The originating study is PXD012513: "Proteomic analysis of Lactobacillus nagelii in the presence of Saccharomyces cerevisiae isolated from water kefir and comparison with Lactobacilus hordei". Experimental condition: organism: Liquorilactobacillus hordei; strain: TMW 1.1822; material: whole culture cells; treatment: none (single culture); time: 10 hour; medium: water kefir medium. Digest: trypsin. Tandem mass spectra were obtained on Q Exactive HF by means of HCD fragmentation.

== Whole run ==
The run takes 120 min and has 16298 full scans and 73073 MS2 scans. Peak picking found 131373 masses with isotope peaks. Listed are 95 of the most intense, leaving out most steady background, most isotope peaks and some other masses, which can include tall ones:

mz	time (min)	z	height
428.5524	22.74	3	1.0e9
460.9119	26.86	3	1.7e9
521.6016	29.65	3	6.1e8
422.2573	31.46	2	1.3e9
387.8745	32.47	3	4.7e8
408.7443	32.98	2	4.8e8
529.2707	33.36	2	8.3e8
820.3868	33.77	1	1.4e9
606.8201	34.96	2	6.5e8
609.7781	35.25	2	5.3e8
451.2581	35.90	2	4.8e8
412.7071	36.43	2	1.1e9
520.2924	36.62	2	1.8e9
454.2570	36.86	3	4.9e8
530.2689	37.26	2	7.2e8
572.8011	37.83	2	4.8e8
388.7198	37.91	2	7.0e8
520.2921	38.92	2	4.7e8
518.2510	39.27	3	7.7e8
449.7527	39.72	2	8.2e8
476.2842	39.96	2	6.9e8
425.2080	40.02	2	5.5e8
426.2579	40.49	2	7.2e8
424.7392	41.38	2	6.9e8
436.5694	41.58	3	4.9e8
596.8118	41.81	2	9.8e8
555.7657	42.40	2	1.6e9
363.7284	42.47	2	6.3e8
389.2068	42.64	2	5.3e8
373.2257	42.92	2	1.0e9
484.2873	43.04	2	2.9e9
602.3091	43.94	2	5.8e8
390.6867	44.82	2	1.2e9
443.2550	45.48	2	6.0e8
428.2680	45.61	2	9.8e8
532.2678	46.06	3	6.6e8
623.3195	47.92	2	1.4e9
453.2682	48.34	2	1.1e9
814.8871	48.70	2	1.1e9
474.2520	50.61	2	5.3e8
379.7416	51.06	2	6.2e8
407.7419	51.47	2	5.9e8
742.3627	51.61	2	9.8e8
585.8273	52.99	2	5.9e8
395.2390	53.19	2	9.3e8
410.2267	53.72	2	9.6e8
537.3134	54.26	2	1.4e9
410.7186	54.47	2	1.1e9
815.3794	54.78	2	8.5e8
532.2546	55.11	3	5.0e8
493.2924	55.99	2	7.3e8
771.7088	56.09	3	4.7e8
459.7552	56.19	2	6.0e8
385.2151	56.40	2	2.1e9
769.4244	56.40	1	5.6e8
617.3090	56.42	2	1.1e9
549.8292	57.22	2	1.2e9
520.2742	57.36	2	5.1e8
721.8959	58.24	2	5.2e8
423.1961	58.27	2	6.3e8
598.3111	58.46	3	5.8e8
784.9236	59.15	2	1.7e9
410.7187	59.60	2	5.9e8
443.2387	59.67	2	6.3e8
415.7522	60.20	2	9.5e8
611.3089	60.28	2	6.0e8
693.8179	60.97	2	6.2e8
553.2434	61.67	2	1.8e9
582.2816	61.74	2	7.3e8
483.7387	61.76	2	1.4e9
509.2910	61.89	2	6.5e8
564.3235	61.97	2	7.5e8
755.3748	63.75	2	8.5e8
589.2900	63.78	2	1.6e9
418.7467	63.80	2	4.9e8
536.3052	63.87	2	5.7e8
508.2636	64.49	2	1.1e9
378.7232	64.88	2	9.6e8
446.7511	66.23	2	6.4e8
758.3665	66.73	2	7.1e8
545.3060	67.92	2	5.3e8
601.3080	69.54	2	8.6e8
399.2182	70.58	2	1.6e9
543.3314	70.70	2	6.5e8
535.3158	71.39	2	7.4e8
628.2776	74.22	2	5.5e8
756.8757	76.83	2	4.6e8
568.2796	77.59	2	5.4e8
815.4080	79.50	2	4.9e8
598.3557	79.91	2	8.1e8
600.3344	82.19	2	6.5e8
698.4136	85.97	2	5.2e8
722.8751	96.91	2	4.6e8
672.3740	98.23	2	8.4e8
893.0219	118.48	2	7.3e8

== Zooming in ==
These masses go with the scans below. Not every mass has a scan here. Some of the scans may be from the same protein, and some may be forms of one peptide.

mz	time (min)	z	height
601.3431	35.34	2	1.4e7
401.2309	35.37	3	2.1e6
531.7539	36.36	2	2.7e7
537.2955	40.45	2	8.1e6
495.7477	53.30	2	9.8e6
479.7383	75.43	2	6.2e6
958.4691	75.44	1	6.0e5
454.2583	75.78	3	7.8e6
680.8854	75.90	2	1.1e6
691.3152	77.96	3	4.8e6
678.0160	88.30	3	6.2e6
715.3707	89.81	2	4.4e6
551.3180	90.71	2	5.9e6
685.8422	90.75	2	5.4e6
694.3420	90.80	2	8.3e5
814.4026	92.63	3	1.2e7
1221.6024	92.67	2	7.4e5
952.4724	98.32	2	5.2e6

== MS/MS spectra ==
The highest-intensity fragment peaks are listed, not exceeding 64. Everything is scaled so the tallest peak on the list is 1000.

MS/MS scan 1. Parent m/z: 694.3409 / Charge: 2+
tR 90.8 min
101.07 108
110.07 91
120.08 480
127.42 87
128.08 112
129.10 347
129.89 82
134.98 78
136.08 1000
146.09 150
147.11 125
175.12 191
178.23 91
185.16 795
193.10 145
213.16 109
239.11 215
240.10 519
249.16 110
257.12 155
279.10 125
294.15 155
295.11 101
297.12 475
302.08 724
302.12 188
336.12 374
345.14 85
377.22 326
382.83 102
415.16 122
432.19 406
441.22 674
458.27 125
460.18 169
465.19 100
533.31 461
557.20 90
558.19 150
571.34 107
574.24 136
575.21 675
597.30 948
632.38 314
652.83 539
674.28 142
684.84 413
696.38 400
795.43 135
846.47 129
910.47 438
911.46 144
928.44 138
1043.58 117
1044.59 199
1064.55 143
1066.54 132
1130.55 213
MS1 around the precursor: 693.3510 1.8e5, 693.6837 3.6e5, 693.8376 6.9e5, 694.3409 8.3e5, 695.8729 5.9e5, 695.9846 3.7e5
Candidates:
  QQGYDVVGVFM(ox)K selected as M+1 (prob. 0.99)
Marked peaks: 101.07 is a1+, 120.08 is immonium F, 129.10 is y1-H2O+, 136.08 is immonium Y, 147.11 is y1+, 239.11 is b2-H2O+, 240.10 is b2-NH3+, 257.12 is b2+, 279.10 is internal-YD, 294.15 is y2+, 295.11 is internal-FM(ox), 297.12 is b3-NH3+, 336.12 is internal-GYD, 377.22 is y3-CH4SO+, 441.22 is y3+, 460.18 is b4-NH3+, 533.31 is y5-CH4SO+, 574.24 is b5-H2O+, 575.21 is b5-NH3+, 597.30 is y5+, 632.38 is y6-CH4SO+, 674.28 is b6-NH3+, 684.84 is precursor-H2O++, 696.38 is y6+, 795.43 is y7+, 846.47 is y8-CH4SO+, 910.47 is y8+, 928.44 is b9-H2O+, 1130.55 is y10+

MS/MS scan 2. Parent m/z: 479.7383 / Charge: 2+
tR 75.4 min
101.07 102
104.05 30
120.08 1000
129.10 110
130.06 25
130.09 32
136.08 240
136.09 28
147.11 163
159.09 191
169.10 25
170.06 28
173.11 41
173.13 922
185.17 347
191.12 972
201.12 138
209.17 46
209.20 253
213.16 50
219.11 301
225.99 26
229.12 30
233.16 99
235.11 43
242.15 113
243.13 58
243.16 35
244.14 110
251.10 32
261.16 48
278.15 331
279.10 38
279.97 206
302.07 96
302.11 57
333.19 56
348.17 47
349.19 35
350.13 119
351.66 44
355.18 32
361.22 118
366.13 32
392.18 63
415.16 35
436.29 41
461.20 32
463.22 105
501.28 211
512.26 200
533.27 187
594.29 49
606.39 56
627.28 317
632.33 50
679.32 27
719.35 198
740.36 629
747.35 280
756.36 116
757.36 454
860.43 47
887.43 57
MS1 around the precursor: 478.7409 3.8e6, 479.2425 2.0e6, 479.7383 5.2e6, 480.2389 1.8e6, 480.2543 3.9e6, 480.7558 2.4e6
Candidates:
  AFLDYAMK (prob. 0.99)
Marked peaks: 104.05 is immonium M, 120.08 is immonium F, 129.10 is y1-H2O+, 130.09 is y1-NH3+, 136.08 is immonium Y, 147.11 is y1+, 191.12 is a2+, 201.12 is internal-LD-CO, 219.11 is b2+, 229.12 is internal-LD, 235.11 is internal-YA, 251.10 is internal-DY-CO, 278.15 is y2+, 279.10 is internal-DY, 349.19 is y3+, 350.13 is internal-DYA, 392.18 is internal-LDY, 463.22 is internal-LDYA, 512.26 is y4+, 627.28 is y5+, 740.36 is y6+, 887.43 is y7+
Probable co-eluting peptide: VIDMPAWK (2+), giving 213.16 is b2+, 333.19 is y2+, 501.28 is y4+, 632.33 is y5+, 747.35 is y6+, 860.43 is y7+

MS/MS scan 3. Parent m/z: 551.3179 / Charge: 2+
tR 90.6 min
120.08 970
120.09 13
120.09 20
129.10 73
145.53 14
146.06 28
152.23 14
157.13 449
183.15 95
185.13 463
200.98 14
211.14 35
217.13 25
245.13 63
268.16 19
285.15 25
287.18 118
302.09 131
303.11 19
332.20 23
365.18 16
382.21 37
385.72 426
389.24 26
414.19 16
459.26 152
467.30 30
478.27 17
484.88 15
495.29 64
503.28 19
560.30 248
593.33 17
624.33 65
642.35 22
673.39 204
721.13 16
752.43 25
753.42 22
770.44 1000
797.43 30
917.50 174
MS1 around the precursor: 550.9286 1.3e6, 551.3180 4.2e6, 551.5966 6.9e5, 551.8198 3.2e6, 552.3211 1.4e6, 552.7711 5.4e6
Candidates:
  ALFPIGNLEK (prob. 0.99)
Marked peaks: 120.08 is immonium F, 129.10 is y1-H2O+, 157.13 is a2+, 183.15 is internal-PI-CO, 185.13 is b2+, 211.14 is internal-PI, 217.13 is internal-FP-CO, 245.13 is internal-FP, 268.16 is internal-PIG, 285.15 is internal-IGN, 332.20 is b3+, 382.21 is internal-PIGN, 385.72 is y7++, 389.24 is y3+, 459.26 is y8++, 495.29 is internal-PIGNL, 503.28 is y4+, 560.30 is y5+, 624.33 is internal-PIGNLE, 673.39 is y6+, 752.43 is y7-H2O+, 753.42 is y7-NH3+, 770.44 is y7+, 917.50 is y8+

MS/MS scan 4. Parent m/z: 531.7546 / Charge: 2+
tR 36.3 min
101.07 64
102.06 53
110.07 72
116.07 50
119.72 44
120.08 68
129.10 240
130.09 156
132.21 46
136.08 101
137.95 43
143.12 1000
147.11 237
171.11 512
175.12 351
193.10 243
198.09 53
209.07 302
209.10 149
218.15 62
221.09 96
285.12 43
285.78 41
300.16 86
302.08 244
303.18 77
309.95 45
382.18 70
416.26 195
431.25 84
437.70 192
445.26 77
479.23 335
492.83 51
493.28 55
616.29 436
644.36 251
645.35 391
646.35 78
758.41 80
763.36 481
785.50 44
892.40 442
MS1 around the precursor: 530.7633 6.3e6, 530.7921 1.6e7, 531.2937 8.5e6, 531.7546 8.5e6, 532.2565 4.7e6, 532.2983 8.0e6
Candidates:
  GLEFHC(cam)TAK (prob. 0.99)
Marked peaks: 102.06 is immonium E, 110.07 is immonium H, 120.08 is immonium F, 129.10 is y1-H2O+, 130.09 is y1-NH3+, 143.12 is a2+, 147.11 is y1+, 171.11 is b2+, 218.15 is y2+, 300.16 is b3+, 382.18 is y6++, 437.70 is y7-H2O++, 479.23 is y4+, 616.29 is y5+, 763.36 is y6+, 892.40 is y7+

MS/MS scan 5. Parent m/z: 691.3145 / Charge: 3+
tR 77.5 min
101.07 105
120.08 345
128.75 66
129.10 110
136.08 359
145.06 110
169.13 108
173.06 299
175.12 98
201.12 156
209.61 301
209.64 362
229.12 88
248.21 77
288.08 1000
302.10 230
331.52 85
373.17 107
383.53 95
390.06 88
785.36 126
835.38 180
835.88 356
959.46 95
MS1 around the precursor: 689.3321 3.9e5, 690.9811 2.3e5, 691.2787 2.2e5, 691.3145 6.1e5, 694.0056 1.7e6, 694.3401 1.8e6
Candidates: no reliable match

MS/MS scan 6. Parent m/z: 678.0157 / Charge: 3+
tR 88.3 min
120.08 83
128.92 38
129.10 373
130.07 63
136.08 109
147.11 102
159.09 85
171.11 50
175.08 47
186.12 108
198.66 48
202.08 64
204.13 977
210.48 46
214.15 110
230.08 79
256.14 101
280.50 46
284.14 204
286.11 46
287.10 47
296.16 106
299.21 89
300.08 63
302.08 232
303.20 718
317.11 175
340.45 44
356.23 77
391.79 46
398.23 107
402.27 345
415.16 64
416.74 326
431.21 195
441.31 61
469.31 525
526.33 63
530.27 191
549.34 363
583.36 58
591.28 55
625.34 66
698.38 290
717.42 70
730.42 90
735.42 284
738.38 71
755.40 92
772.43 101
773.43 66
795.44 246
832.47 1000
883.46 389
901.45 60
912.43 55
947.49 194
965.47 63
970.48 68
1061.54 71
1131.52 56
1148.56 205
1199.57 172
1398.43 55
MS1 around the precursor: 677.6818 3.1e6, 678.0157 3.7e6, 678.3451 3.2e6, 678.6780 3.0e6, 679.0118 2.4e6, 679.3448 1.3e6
Candidates:
  KGLGIGGDGQSNDPWFVVGK selected as M+1 (prob. 0.99)
Marked peaks: 120.08 is immonium F, 129.10 is y1-H2O+, 147.11 is y1+, 159.09 is immonium W, 171.11 is internal-GL, 186.12 is b2+, 202.08 is internal-SN, 204.13 is y2+, 230.08 is internal-ND, 256.14 is internal-PW-CO, 284.14 is internal-PW, 287.10 is internal-GGDG, 299.21 is b3+, 303.20 is y3+, 317.11 is internal-SND, 356.23 is b4+, 402.27 is y4+, 416.74 is y7++, 431.21 is internal-PWF, 469.31 is b5+, 526.33 is b6+, 530.27 is internal-PWFV, 549.34 is y5+, 583.36 is b7+, 591.28 is b13-H2O++, 698.38 is b8+, 735.42 is y6+, 738.38 is b9-NH3+, 755.40 is b9+, 832.47 is y7+, 883.46 is b10+, 947.49 is y8+, 970.48 is b11+, 1061.54 is y9+, 1148.56 is y10+, 1199.57 is b13+

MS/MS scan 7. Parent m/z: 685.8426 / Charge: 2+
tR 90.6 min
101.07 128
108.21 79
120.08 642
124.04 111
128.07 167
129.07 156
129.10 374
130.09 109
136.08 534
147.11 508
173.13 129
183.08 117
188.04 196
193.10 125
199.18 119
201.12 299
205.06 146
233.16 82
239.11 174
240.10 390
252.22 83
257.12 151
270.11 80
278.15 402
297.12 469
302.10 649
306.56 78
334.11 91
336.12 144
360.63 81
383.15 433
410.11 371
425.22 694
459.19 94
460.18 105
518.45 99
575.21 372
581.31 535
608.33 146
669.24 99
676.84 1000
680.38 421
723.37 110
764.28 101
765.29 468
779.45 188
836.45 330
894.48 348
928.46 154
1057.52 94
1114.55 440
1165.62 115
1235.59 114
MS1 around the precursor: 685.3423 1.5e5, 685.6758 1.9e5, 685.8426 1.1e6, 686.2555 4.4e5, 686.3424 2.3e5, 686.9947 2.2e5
Candidates:
  QQGYDVVGVFMK (prob. 0.99)
Marked peaks: 101.07 is a1+, 120.08 is immonium F, 129.10 is y1-H2O+, 130.09 is y1-NH3+, 136.08 is immonium Y, 147.11 is y1+, 239.11 is b2-H2O+, 240.10 is b2-NH3+, 257.12 is b2+, 278.15 is y2+, 297.12 is b3-NH3+, 425.22 is y3+, 459.19 is b4-H2O+, 460.18 is b4-NH3+, 575.21 is b5-NH3+, 581.31 is y5+, 676.84 is precursor-H2O++, 680.38 is y6+, 779.45 is y7+, 894.48 is y8+, 928.46 is b9-H2O+, 1114.55 is y10+

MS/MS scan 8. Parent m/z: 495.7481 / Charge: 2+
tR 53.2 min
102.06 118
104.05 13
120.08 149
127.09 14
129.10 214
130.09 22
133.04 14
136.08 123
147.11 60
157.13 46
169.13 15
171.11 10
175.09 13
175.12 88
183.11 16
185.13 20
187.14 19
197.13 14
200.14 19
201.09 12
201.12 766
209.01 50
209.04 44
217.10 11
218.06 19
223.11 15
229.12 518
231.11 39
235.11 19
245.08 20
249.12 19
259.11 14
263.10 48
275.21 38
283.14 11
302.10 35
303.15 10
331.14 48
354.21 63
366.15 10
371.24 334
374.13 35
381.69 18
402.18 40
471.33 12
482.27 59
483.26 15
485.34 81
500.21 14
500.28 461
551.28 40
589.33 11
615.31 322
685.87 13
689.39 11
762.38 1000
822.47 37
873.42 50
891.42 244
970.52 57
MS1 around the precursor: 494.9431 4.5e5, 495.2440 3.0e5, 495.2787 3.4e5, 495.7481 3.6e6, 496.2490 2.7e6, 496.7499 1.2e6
Candidates:
  VEFDEPVR (prob. 0.99)
Marked peaks: 102.06 is immonium E, 120.08 is immonium F, 169.13 is internal-PV-CO, 175.12 is y1+, 197.13 is internal-PV, 201.12 is a2+, 229.12 is b2+, 235.11 is internal-FD-CO, 245.08 is internal-DE, 263.10 is internal-FD, 354.21 is y3-NH3+, 371.24 is y3+, 381.69 is y6++, 482.27 is y4-H2O+, 483.26 is y4-NH3+, 500.28 is y4+, 615.31 is y5+, 762.38 is y6+, 891.42 is y7+

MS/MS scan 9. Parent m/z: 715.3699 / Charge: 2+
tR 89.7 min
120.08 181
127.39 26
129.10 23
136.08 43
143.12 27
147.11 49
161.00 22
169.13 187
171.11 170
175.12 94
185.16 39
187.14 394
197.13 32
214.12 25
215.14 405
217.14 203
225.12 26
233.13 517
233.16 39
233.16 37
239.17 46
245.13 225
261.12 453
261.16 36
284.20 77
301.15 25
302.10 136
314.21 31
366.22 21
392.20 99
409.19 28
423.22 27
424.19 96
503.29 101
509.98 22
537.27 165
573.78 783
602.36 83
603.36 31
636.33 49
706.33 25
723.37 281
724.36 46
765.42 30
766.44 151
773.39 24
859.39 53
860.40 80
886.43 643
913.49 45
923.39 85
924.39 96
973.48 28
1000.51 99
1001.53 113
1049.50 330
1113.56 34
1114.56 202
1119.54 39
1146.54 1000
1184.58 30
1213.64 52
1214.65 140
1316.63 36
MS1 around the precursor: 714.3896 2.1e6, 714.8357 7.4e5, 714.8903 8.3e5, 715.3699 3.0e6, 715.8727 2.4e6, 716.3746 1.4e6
Candidates:
  IGIPYYSVNFEK (prob. 0.99)
Marked peaks: 120.08 is immonium F, 129.10 is y1-H2O+, 136.08 is immonium Y, 143.12 is a2+, 147.11 is y1+, 171.11 is b2+, 214.12 is internal-VN, 233.13 is internal-PY-CO, 261.12 is internal-PY, 284.20 is b3+, 301.15 is internal-SVN, 423.22 is y3+, 424.19 is internal-PYY, 537.27 is y4+, 573.78 is y9++, 636.33 is y5+, 723.37 is y6+, 886.43 is y7+, 1049.50 is y8+, 1146.54 is y9+
Probable co-eluting peptide: TLVNSFYVGSLAR (2+), giving 175.12 is y1+, 215.14 is b2+, 314.21 is b3+, 503.29 is y5+, 602.36 is y6+, 765.42 is y7+

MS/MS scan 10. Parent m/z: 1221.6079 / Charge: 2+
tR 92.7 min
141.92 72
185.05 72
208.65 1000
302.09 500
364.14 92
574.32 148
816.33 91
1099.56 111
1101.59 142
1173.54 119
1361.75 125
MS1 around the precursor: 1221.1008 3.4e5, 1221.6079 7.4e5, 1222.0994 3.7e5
Candidates:
  GADSNKDQTYFLSQLAQAQLDK selected as M+1 (prob. 0.60)
Marked peaks: 574.32 is y5+, 816.33 is b8+, 1099.56 is y19++, 1101.59 is y10+, 1361.75 is y12+

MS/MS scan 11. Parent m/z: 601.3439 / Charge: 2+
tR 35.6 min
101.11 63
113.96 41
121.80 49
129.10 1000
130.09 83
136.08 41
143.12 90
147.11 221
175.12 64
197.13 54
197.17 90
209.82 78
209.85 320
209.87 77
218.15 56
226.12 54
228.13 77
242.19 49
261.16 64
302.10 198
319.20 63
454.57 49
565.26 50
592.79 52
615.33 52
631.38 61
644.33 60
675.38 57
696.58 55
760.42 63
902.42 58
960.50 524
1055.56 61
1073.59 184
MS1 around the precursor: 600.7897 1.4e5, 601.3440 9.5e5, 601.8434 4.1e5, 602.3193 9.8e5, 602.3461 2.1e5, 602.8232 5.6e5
Candidates:
  KIAEEAGLATAK (prob. 0.99)
Marked peaks: 101.11 is a1+, 129.10 is y1-H2O+, 130.09 is y1-NH3+, 147.11 is y1+, 218.15 is y2+, 242.19 is b2+, 319.20 is y3+, 631.38 is y7+, 760.42 is y8+, 960.50 is y10+, 1073.59 is y11+

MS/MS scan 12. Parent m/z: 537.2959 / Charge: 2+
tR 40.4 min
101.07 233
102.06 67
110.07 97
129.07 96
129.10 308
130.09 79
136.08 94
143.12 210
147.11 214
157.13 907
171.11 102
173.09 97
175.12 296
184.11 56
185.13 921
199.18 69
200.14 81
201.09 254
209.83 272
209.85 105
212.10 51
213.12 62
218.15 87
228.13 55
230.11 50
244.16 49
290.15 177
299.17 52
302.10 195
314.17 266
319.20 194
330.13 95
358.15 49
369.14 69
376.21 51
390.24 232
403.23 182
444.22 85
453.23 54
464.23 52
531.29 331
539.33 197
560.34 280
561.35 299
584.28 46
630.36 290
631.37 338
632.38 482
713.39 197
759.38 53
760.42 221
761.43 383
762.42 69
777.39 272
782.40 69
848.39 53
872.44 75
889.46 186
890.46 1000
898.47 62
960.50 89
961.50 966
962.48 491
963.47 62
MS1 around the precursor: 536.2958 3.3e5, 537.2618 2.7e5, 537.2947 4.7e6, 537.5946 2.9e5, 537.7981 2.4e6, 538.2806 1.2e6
Relative to scan 11, the neutral mass is about 128.10 Da lighter. Shared peaks include scan 11's y1+, y2+, y3+, y7+, y8+ and y10+.
Candidates:
  IAEEAGLATAK (prob. 0.99)
Marked peaks: 102.06 is immonium E, 129.10 is y1-H2O+, 130.09 is y1-NH3+, 147.11 is y1+, 157.13 is a2+, 185.13 is b2+, 200.14 is y2-H2O+, 218.15 is y2+, 314.17 is b3+, 319.20 is y3+, 330.13 is internal-AEE, 390.24 is y4+, 560.34 is y6+, 631.37 is y7+, 760.42 is y8+, 889.46 is y9+, 960.50 is y10+

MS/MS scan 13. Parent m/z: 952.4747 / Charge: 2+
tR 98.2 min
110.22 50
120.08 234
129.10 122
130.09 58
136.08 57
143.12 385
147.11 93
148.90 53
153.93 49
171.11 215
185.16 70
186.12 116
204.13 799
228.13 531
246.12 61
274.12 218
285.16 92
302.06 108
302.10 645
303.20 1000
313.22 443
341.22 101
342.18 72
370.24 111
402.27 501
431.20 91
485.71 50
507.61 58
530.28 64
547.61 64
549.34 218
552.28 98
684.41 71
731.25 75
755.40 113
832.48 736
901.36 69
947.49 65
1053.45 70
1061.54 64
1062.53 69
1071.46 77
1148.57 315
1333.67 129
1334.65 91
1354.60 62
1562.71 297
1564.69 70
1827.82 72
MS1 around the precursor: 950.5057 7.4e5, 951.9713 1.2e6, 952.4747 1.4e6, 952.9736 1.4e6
Candidates:
  GLGIGGDGQSNDPWFVVGK selected as M+1 (prob. 0.99)
Marked peaks: 120.08 is immonium F, 129.10 is y1-H2O+, 130.09 is y1-NH3+, 143.12 is a2+, 147.11 is y1+, 171.11 is b2+, 186.12 is y2-H2O+, 204.13 is y2+, 228.13 is b3+, 285.16 is internal-GIGG, 303.20 is y3+, 313.22 is a4+, 341.22 is b4+, 402.27 is y4+, 549.34 is y5+, 552.28 is b7-H2O+, 832.48 is y7+, 947.49 is y8+, 1053.45 is b12-H2O+, 1061.54 is y9+, 1071.46 is b12+, 1148.57 is y10+, 1354.60 is b14+, 1562.71 is y15+

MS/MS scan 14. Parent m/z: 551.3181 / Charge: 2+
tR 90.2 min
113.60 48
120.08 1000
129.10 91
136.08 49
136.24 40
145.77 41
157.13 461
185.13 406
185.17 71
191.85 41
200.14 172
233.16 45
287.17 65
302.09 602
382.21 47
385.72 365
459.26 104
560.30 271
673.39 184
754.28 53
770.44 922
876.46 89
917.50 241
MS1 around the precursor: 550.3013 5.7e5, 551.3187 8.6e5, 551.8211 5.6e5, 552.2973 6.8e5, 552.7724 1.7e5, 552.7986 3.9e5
Same precursor as scan 3 and at about the same time. Recurring here: scan 3's b2+, y5+, y6+, y7+, y7++, y8+ and y8++.
Candidates:
  ALFPIGNLEK (prob. 0.90)
Marked peaks: 120.08 is immonium F, 129.10 is y1-H2O+, 157.13 is a2+, 185.13 is b2+, 382.21 is internal-PIGN, 385.72 is y7++, 459.26 is y8++, 560.30 is y5+, 673.39 is y6+, 770.44 is y7+, 917.50 is y8+

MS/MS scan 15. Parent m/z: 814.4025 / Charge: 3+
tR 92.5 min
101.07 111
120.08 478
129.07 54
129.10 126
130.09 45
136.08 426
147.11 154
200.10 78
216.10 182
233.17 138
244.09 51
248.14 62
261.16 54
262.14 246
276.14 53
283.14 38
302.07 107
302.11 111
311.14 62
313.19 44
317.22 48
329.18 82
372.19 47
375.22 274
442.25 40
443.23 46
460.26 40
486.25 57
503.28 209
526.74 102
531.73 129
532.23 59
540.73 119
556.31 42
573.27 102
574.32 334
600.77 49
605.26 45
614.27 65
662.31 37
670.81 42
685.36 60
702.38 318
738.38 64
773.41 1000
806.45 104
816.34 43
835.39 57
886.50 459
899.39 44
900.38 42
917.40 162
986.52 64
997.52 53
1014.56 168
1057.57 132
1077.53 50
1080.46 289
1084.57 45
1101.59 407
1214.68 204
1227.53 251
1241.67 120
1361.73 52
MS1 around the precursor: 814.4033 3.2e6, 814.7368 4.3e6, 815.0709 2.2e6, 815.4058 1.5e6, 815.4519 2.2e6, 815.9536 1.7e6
Candidates:
  GADSNKDQTYFLSQLAQAQLDK (prob. 0.99)
Marked peaks: 101.07 is a2+, 120.08 is immonium F, 129.07 is b2+, 129.10 is y1-H2O+, 130.09 is y1-NH3+, 136.08 is immonium Y, 147.11 is y1+, 200.10 is internal-AQ, 216.10 is a3+, 233.17 is internal-FL-CO, 244.09 is b3+, 261.16 is internal-FL, 262.14 is y2+, 283.14 is internal-YF-CO, 311.14 is internal-YF, 313.19 is internal-QLA, 329.18 is internal-LSQ, 375.22 is y3+, 486.25 is y4-NH3+, 503.28 is y4+, 531.73 is b10-H2O++, 532.23 is b10-NH3++, 540.73 is b10++, 556.31 is y5-H2O+, 573.27 is b6+, 574.32 is y5+, 605.26 is b11-H2O++, 614.27 is b11++, 662.31 is b12-NH3++, 670.81 is b12++, 685.36 is y6-NH3+, 702.38 is y6+, 773.41 is y7+, 816.34 is b8+, 886.50 is y8+, 899.39 is b9-H2O+, 900.38 is b9-NH3+, 917.40 is b9+, 997.52 is y9-NH3+, 1014.56 is y9+, 1080.46 is b10+, 1084.57 is y10-NH3+, 1101.59 is y10+, 1214.68 is y11+, 1227.53 is b11+, 1361.73 is y12+

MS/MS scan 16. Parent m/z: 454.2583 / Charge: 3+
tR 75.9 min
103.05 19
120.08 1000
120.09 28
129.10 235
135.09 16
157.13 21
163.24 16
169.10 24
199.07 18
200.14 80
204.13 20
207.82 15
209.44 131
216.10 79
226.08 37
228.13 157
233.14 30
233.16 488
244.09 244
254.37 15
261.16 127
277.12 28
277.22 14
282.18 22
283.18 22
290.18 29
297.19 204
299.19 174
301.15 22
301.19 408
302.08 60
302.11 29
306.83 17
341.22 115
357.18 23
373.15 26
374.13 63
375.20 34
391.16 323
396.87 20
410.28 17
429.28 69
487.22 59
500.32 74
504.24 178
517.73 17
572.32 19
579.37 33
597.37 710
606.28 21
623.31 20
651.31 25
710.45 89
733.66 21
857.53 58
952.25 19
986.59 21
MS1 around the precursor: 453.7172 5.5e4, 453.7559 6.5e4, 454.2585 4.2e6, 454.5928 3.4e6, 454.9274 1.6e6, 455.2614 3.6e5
Candidates:
  FLNEFLPAKPGK (prob. 0.99)
Marked peaks: 120.08 is immonium F, 129.10 is y1-H2O+, 169.10 is internal-PA, 200.14 is internal-AK, 204.13 is y2+, 216.10 is internal-NE-CO, 226.08 is internal-NE-H2O, 228.13 is internal-LN, 233.16 is a2+, 244.09 is internal-NE, 261.16 is b2+, 277.12 is internal-EF, 283.18 is y3-H2O+, 297.19 is internal-PAK, 299.19 is y6++, 301.19 is y3+, 357.18 is internal-LNE, 373.15 is internal-NEF-H2O, 375.20 is b3+, 391.16 is internal-NEF, 410.28 is internal-LPAK, 429.28 is y4+, 487.22 is b4-NH3+, 500.32 is y5+, 504.24 is b4+, 597.37 is y6+, 651.31 is b5+, 710.45 is y7+, 857.53 is y8+

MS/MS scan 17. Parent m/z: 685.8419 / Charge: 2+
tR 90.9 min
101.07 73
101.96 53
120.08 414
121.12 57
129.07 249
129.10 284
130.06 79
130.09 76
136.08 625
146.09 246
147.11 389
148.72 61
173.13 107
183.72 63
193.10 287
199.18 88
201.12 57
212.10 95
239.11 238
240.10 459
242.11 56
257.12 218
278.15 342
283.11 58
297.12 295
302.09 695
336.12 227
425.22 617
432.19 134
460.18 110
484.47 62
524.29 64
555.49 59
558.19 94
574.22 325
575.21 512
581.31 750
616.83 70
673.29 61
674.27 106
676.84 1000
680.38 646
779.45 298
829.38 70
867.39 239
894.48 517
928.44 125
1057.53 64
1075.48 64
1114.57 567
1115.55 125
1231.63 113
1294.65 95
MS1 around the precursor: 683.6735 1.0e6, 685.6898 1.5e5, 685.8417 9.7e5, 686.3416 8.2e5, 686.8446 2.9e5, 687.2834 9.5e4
Same precursor as scan 7 and at about the same time. The peaks in common include scan 7's b2+, y1+, y2+, y3+, y5+, y6+, y7+ and y8+.
Candidates:
  QQGYDVVGVFMK (prob. 0.99)
Marked peaks: 101.07 is a1+, 120.08 is immonium F, 129.10 is y1-H2O+, 130.09 is y1-NH3+, 136.08 is immonium Y, 147.11 is y1+, 239.11 is b2-H2O+, 240.10 is b2-NH3+, 257.12 is b2+, 278.15 is y2+, 297.12 is b3-NH3+, 336.12 is internal-GYD, 425.22 is y3+, 460.18 is b4-NH3+, 524.29 is y4+, 574.22 is b5-H2O+, 575.21 is b5-NH3+, 581.31 is y5+, 673.29 is b6-H2O+, 674.27 is b6-NH3+, 676.84 is precursor-H2O++, 680.38 is y6+, 779.45 is y7+, 829.38 is b8-H2O+, 894.48 is y8+, 1057.53 is y9+

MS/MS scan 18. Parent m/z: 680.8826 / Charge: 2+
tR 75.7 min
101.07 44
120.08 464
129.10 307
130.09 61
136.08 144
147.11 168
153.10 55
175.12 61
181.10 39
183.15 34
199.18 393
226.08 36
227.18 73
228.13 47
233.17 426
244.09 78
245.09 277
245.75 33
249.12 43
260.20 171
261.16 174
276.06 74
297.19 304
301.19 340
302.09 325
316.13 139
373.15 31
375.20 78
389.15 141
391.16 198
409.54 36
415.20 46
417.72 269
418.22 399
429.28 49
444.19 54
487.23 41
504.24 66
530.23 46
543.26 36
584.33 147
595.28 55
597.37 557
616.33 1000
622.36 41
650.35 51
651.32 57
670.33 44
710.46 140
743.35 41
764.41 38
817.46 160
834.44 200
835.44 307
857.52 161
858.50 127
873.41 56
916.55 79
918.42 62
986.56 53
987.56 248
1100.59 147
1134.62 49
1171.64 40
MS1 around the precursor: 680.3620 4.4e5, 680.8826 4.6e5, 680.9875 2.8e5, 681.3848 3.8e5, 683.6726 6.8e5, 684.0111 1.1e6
The same neutral mass as scan 16, in a different charge state and at about the same time. Shared peaks include that scan's b3+, b4+, b5+, y3+, y4+, y6+, y7+ and y8+.
Candidates:
  FLNEFLPAKPGK (prob. 0.99)
Marked peaks: 120.08 is immonium F, 129.10 is y1-H2O+, 130.09 is y1-NH3+, 147.11 is y1+, 233.17 is a2+, 261.16 is b2+, 297.19 is internal-PAK, 301.19 is y3+, 373.15 is internal-NEF-H2O, 375.20 is b3+, 391.16 is internal-NEF, 429.28 is y4+, 504.24 is b4+, 597.37 is y6+, 651.32 is b5+, 710.46 is y7+, 764.41 is b6+, 857.52 is y8+, 986.56 is y9+

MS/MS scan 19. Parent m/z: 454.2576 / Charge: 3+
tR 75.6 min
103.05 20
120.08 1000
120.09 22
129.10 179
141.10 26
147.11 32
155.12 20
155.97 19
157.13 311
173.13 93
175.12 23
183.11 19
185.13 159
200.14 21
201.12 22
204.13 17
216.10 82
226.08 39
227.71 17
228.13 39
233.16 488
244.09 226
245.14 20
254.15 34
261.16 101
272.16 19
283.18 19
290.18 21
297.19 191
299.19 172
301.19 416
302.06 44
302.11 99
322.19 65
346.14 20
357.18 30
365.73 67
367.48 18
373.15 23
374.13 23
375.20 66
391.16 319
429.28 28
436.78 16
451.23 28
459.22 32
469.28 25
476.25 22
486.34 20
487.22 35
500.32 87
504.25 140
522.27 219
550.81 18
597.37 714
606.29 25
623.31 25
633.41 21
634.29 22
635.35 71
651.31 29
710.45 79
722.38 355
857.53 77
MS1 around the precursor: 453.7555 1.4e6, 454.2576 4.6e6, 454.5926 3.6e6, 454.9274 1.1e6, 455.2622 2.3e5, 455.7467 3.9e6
Same neutral mass as scan 18, in a different charge state and at about the same time. Shared peaks include that scan's b4+, b5+, y1+, y3+, y4+, y6+, y7+ and y8+.
Candidates:
  FLNEFLPAKPGK (prob. 0.99)
Marked peaks: 120.08 is immonium F, 129.10 is y1-H2O+, 147.11 is y1+, 200.14 is internal-AK, 204.13 is y2+, 216.10 is internal-NE-CO, 226.08 is internal-NE-H2O, 228.13 is internal-LN, 233.16 is a2+, 244.09 is internal-NE, 261.16 is b2+, 283.18 is y3-H2O+, 297.19 is internal-PAK, 299.19 is y6++, 301.19 is y3+, 357.18 is internal-LNE, 373.15 is internal-NEF-H2O, 375.20 is b3+, 391.16 is internal-NEF, 429.28 is y4+, 476.25 is a4+, 487.22 is b4-NH3+, 500.32 is y5+, 504.25 is b4+, 550.81 is y10++, 597.37 is y6+, 634.29 is b5-NH3+, 651.31 is b5+, 710.45 is y7+, 857.53 is y8+
Probable co-eluting peptide: ALSIAEFR (2+), giving 175.12 is y1+, 185.13 is b2+, 272.16 is b3+, 322.19 is y2+, 451.23 is y3+, 522.27 is y4+, 635.35 is y5+, 722.38 is y6+

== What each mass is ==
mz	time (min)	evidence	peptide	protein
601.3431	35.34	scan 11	KIAEEAGLATAK	mnmA
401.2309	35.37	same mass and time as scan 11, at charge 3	KIAEEAGLATAK	mnmA
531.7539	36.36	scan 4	GLEFHC(cam)TAK	mnmA
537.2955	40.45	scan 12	IAEEAGLATAK	mnmA
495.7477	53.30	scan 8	VEFDEPVR	mnmA
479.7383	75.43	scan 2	AFLDYAMK	mnmA
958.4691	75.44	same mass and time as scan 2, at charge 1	AFLDYAMK	mnmA
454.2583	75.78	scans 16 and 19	FLNEFLPAKPGK	mnmA
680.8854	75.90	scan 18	FLNEFLPAKPGK	mnmA
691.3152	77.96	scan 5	unassigned	-
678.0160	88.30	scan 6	KGLGIGGDGQSNDPWFVVGK selected as M+1	mnmA
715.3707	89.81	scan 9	IGIPYYSVNFEK	mnmA
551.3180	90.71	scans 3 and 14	ALFPIGNLEK	mnmA
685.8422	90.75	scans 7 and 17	QQGYDVVGVFMK	mnmA
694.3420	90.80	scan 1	QQGYDVVGVFM(ox)K selected as M+1	mnmA
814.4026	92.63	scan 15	GADSNKDQTYFLSQLAQAQLDK	mnmA
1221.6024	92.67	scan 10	GADSNKDQTYFLSQLAQAQLDK selected as M+1 (uncertain)	mnmA, if the peptide is right
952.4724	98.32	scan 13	GLGIGGDGQSNDPWFVVGK selected as M+1	mnmA

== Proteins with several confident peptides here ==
- Scans 1, 2, 3, 4, 6, 7, 8, 9, 11, 12, 13, 14, 15, 16, 17, 18 and 19: 12 peptides of tRNA-specific 2-thiouridylase MnmA (mnmA, A0A3Q8CXR4, Liquorilactobacillus hordei). These scans cover residues 28-39, 66-77, 111-118, 145-176, 181-192, 210-221, 245-264, 302-310 and 333-340 of its 375 residues. Scan 10 may belong here too.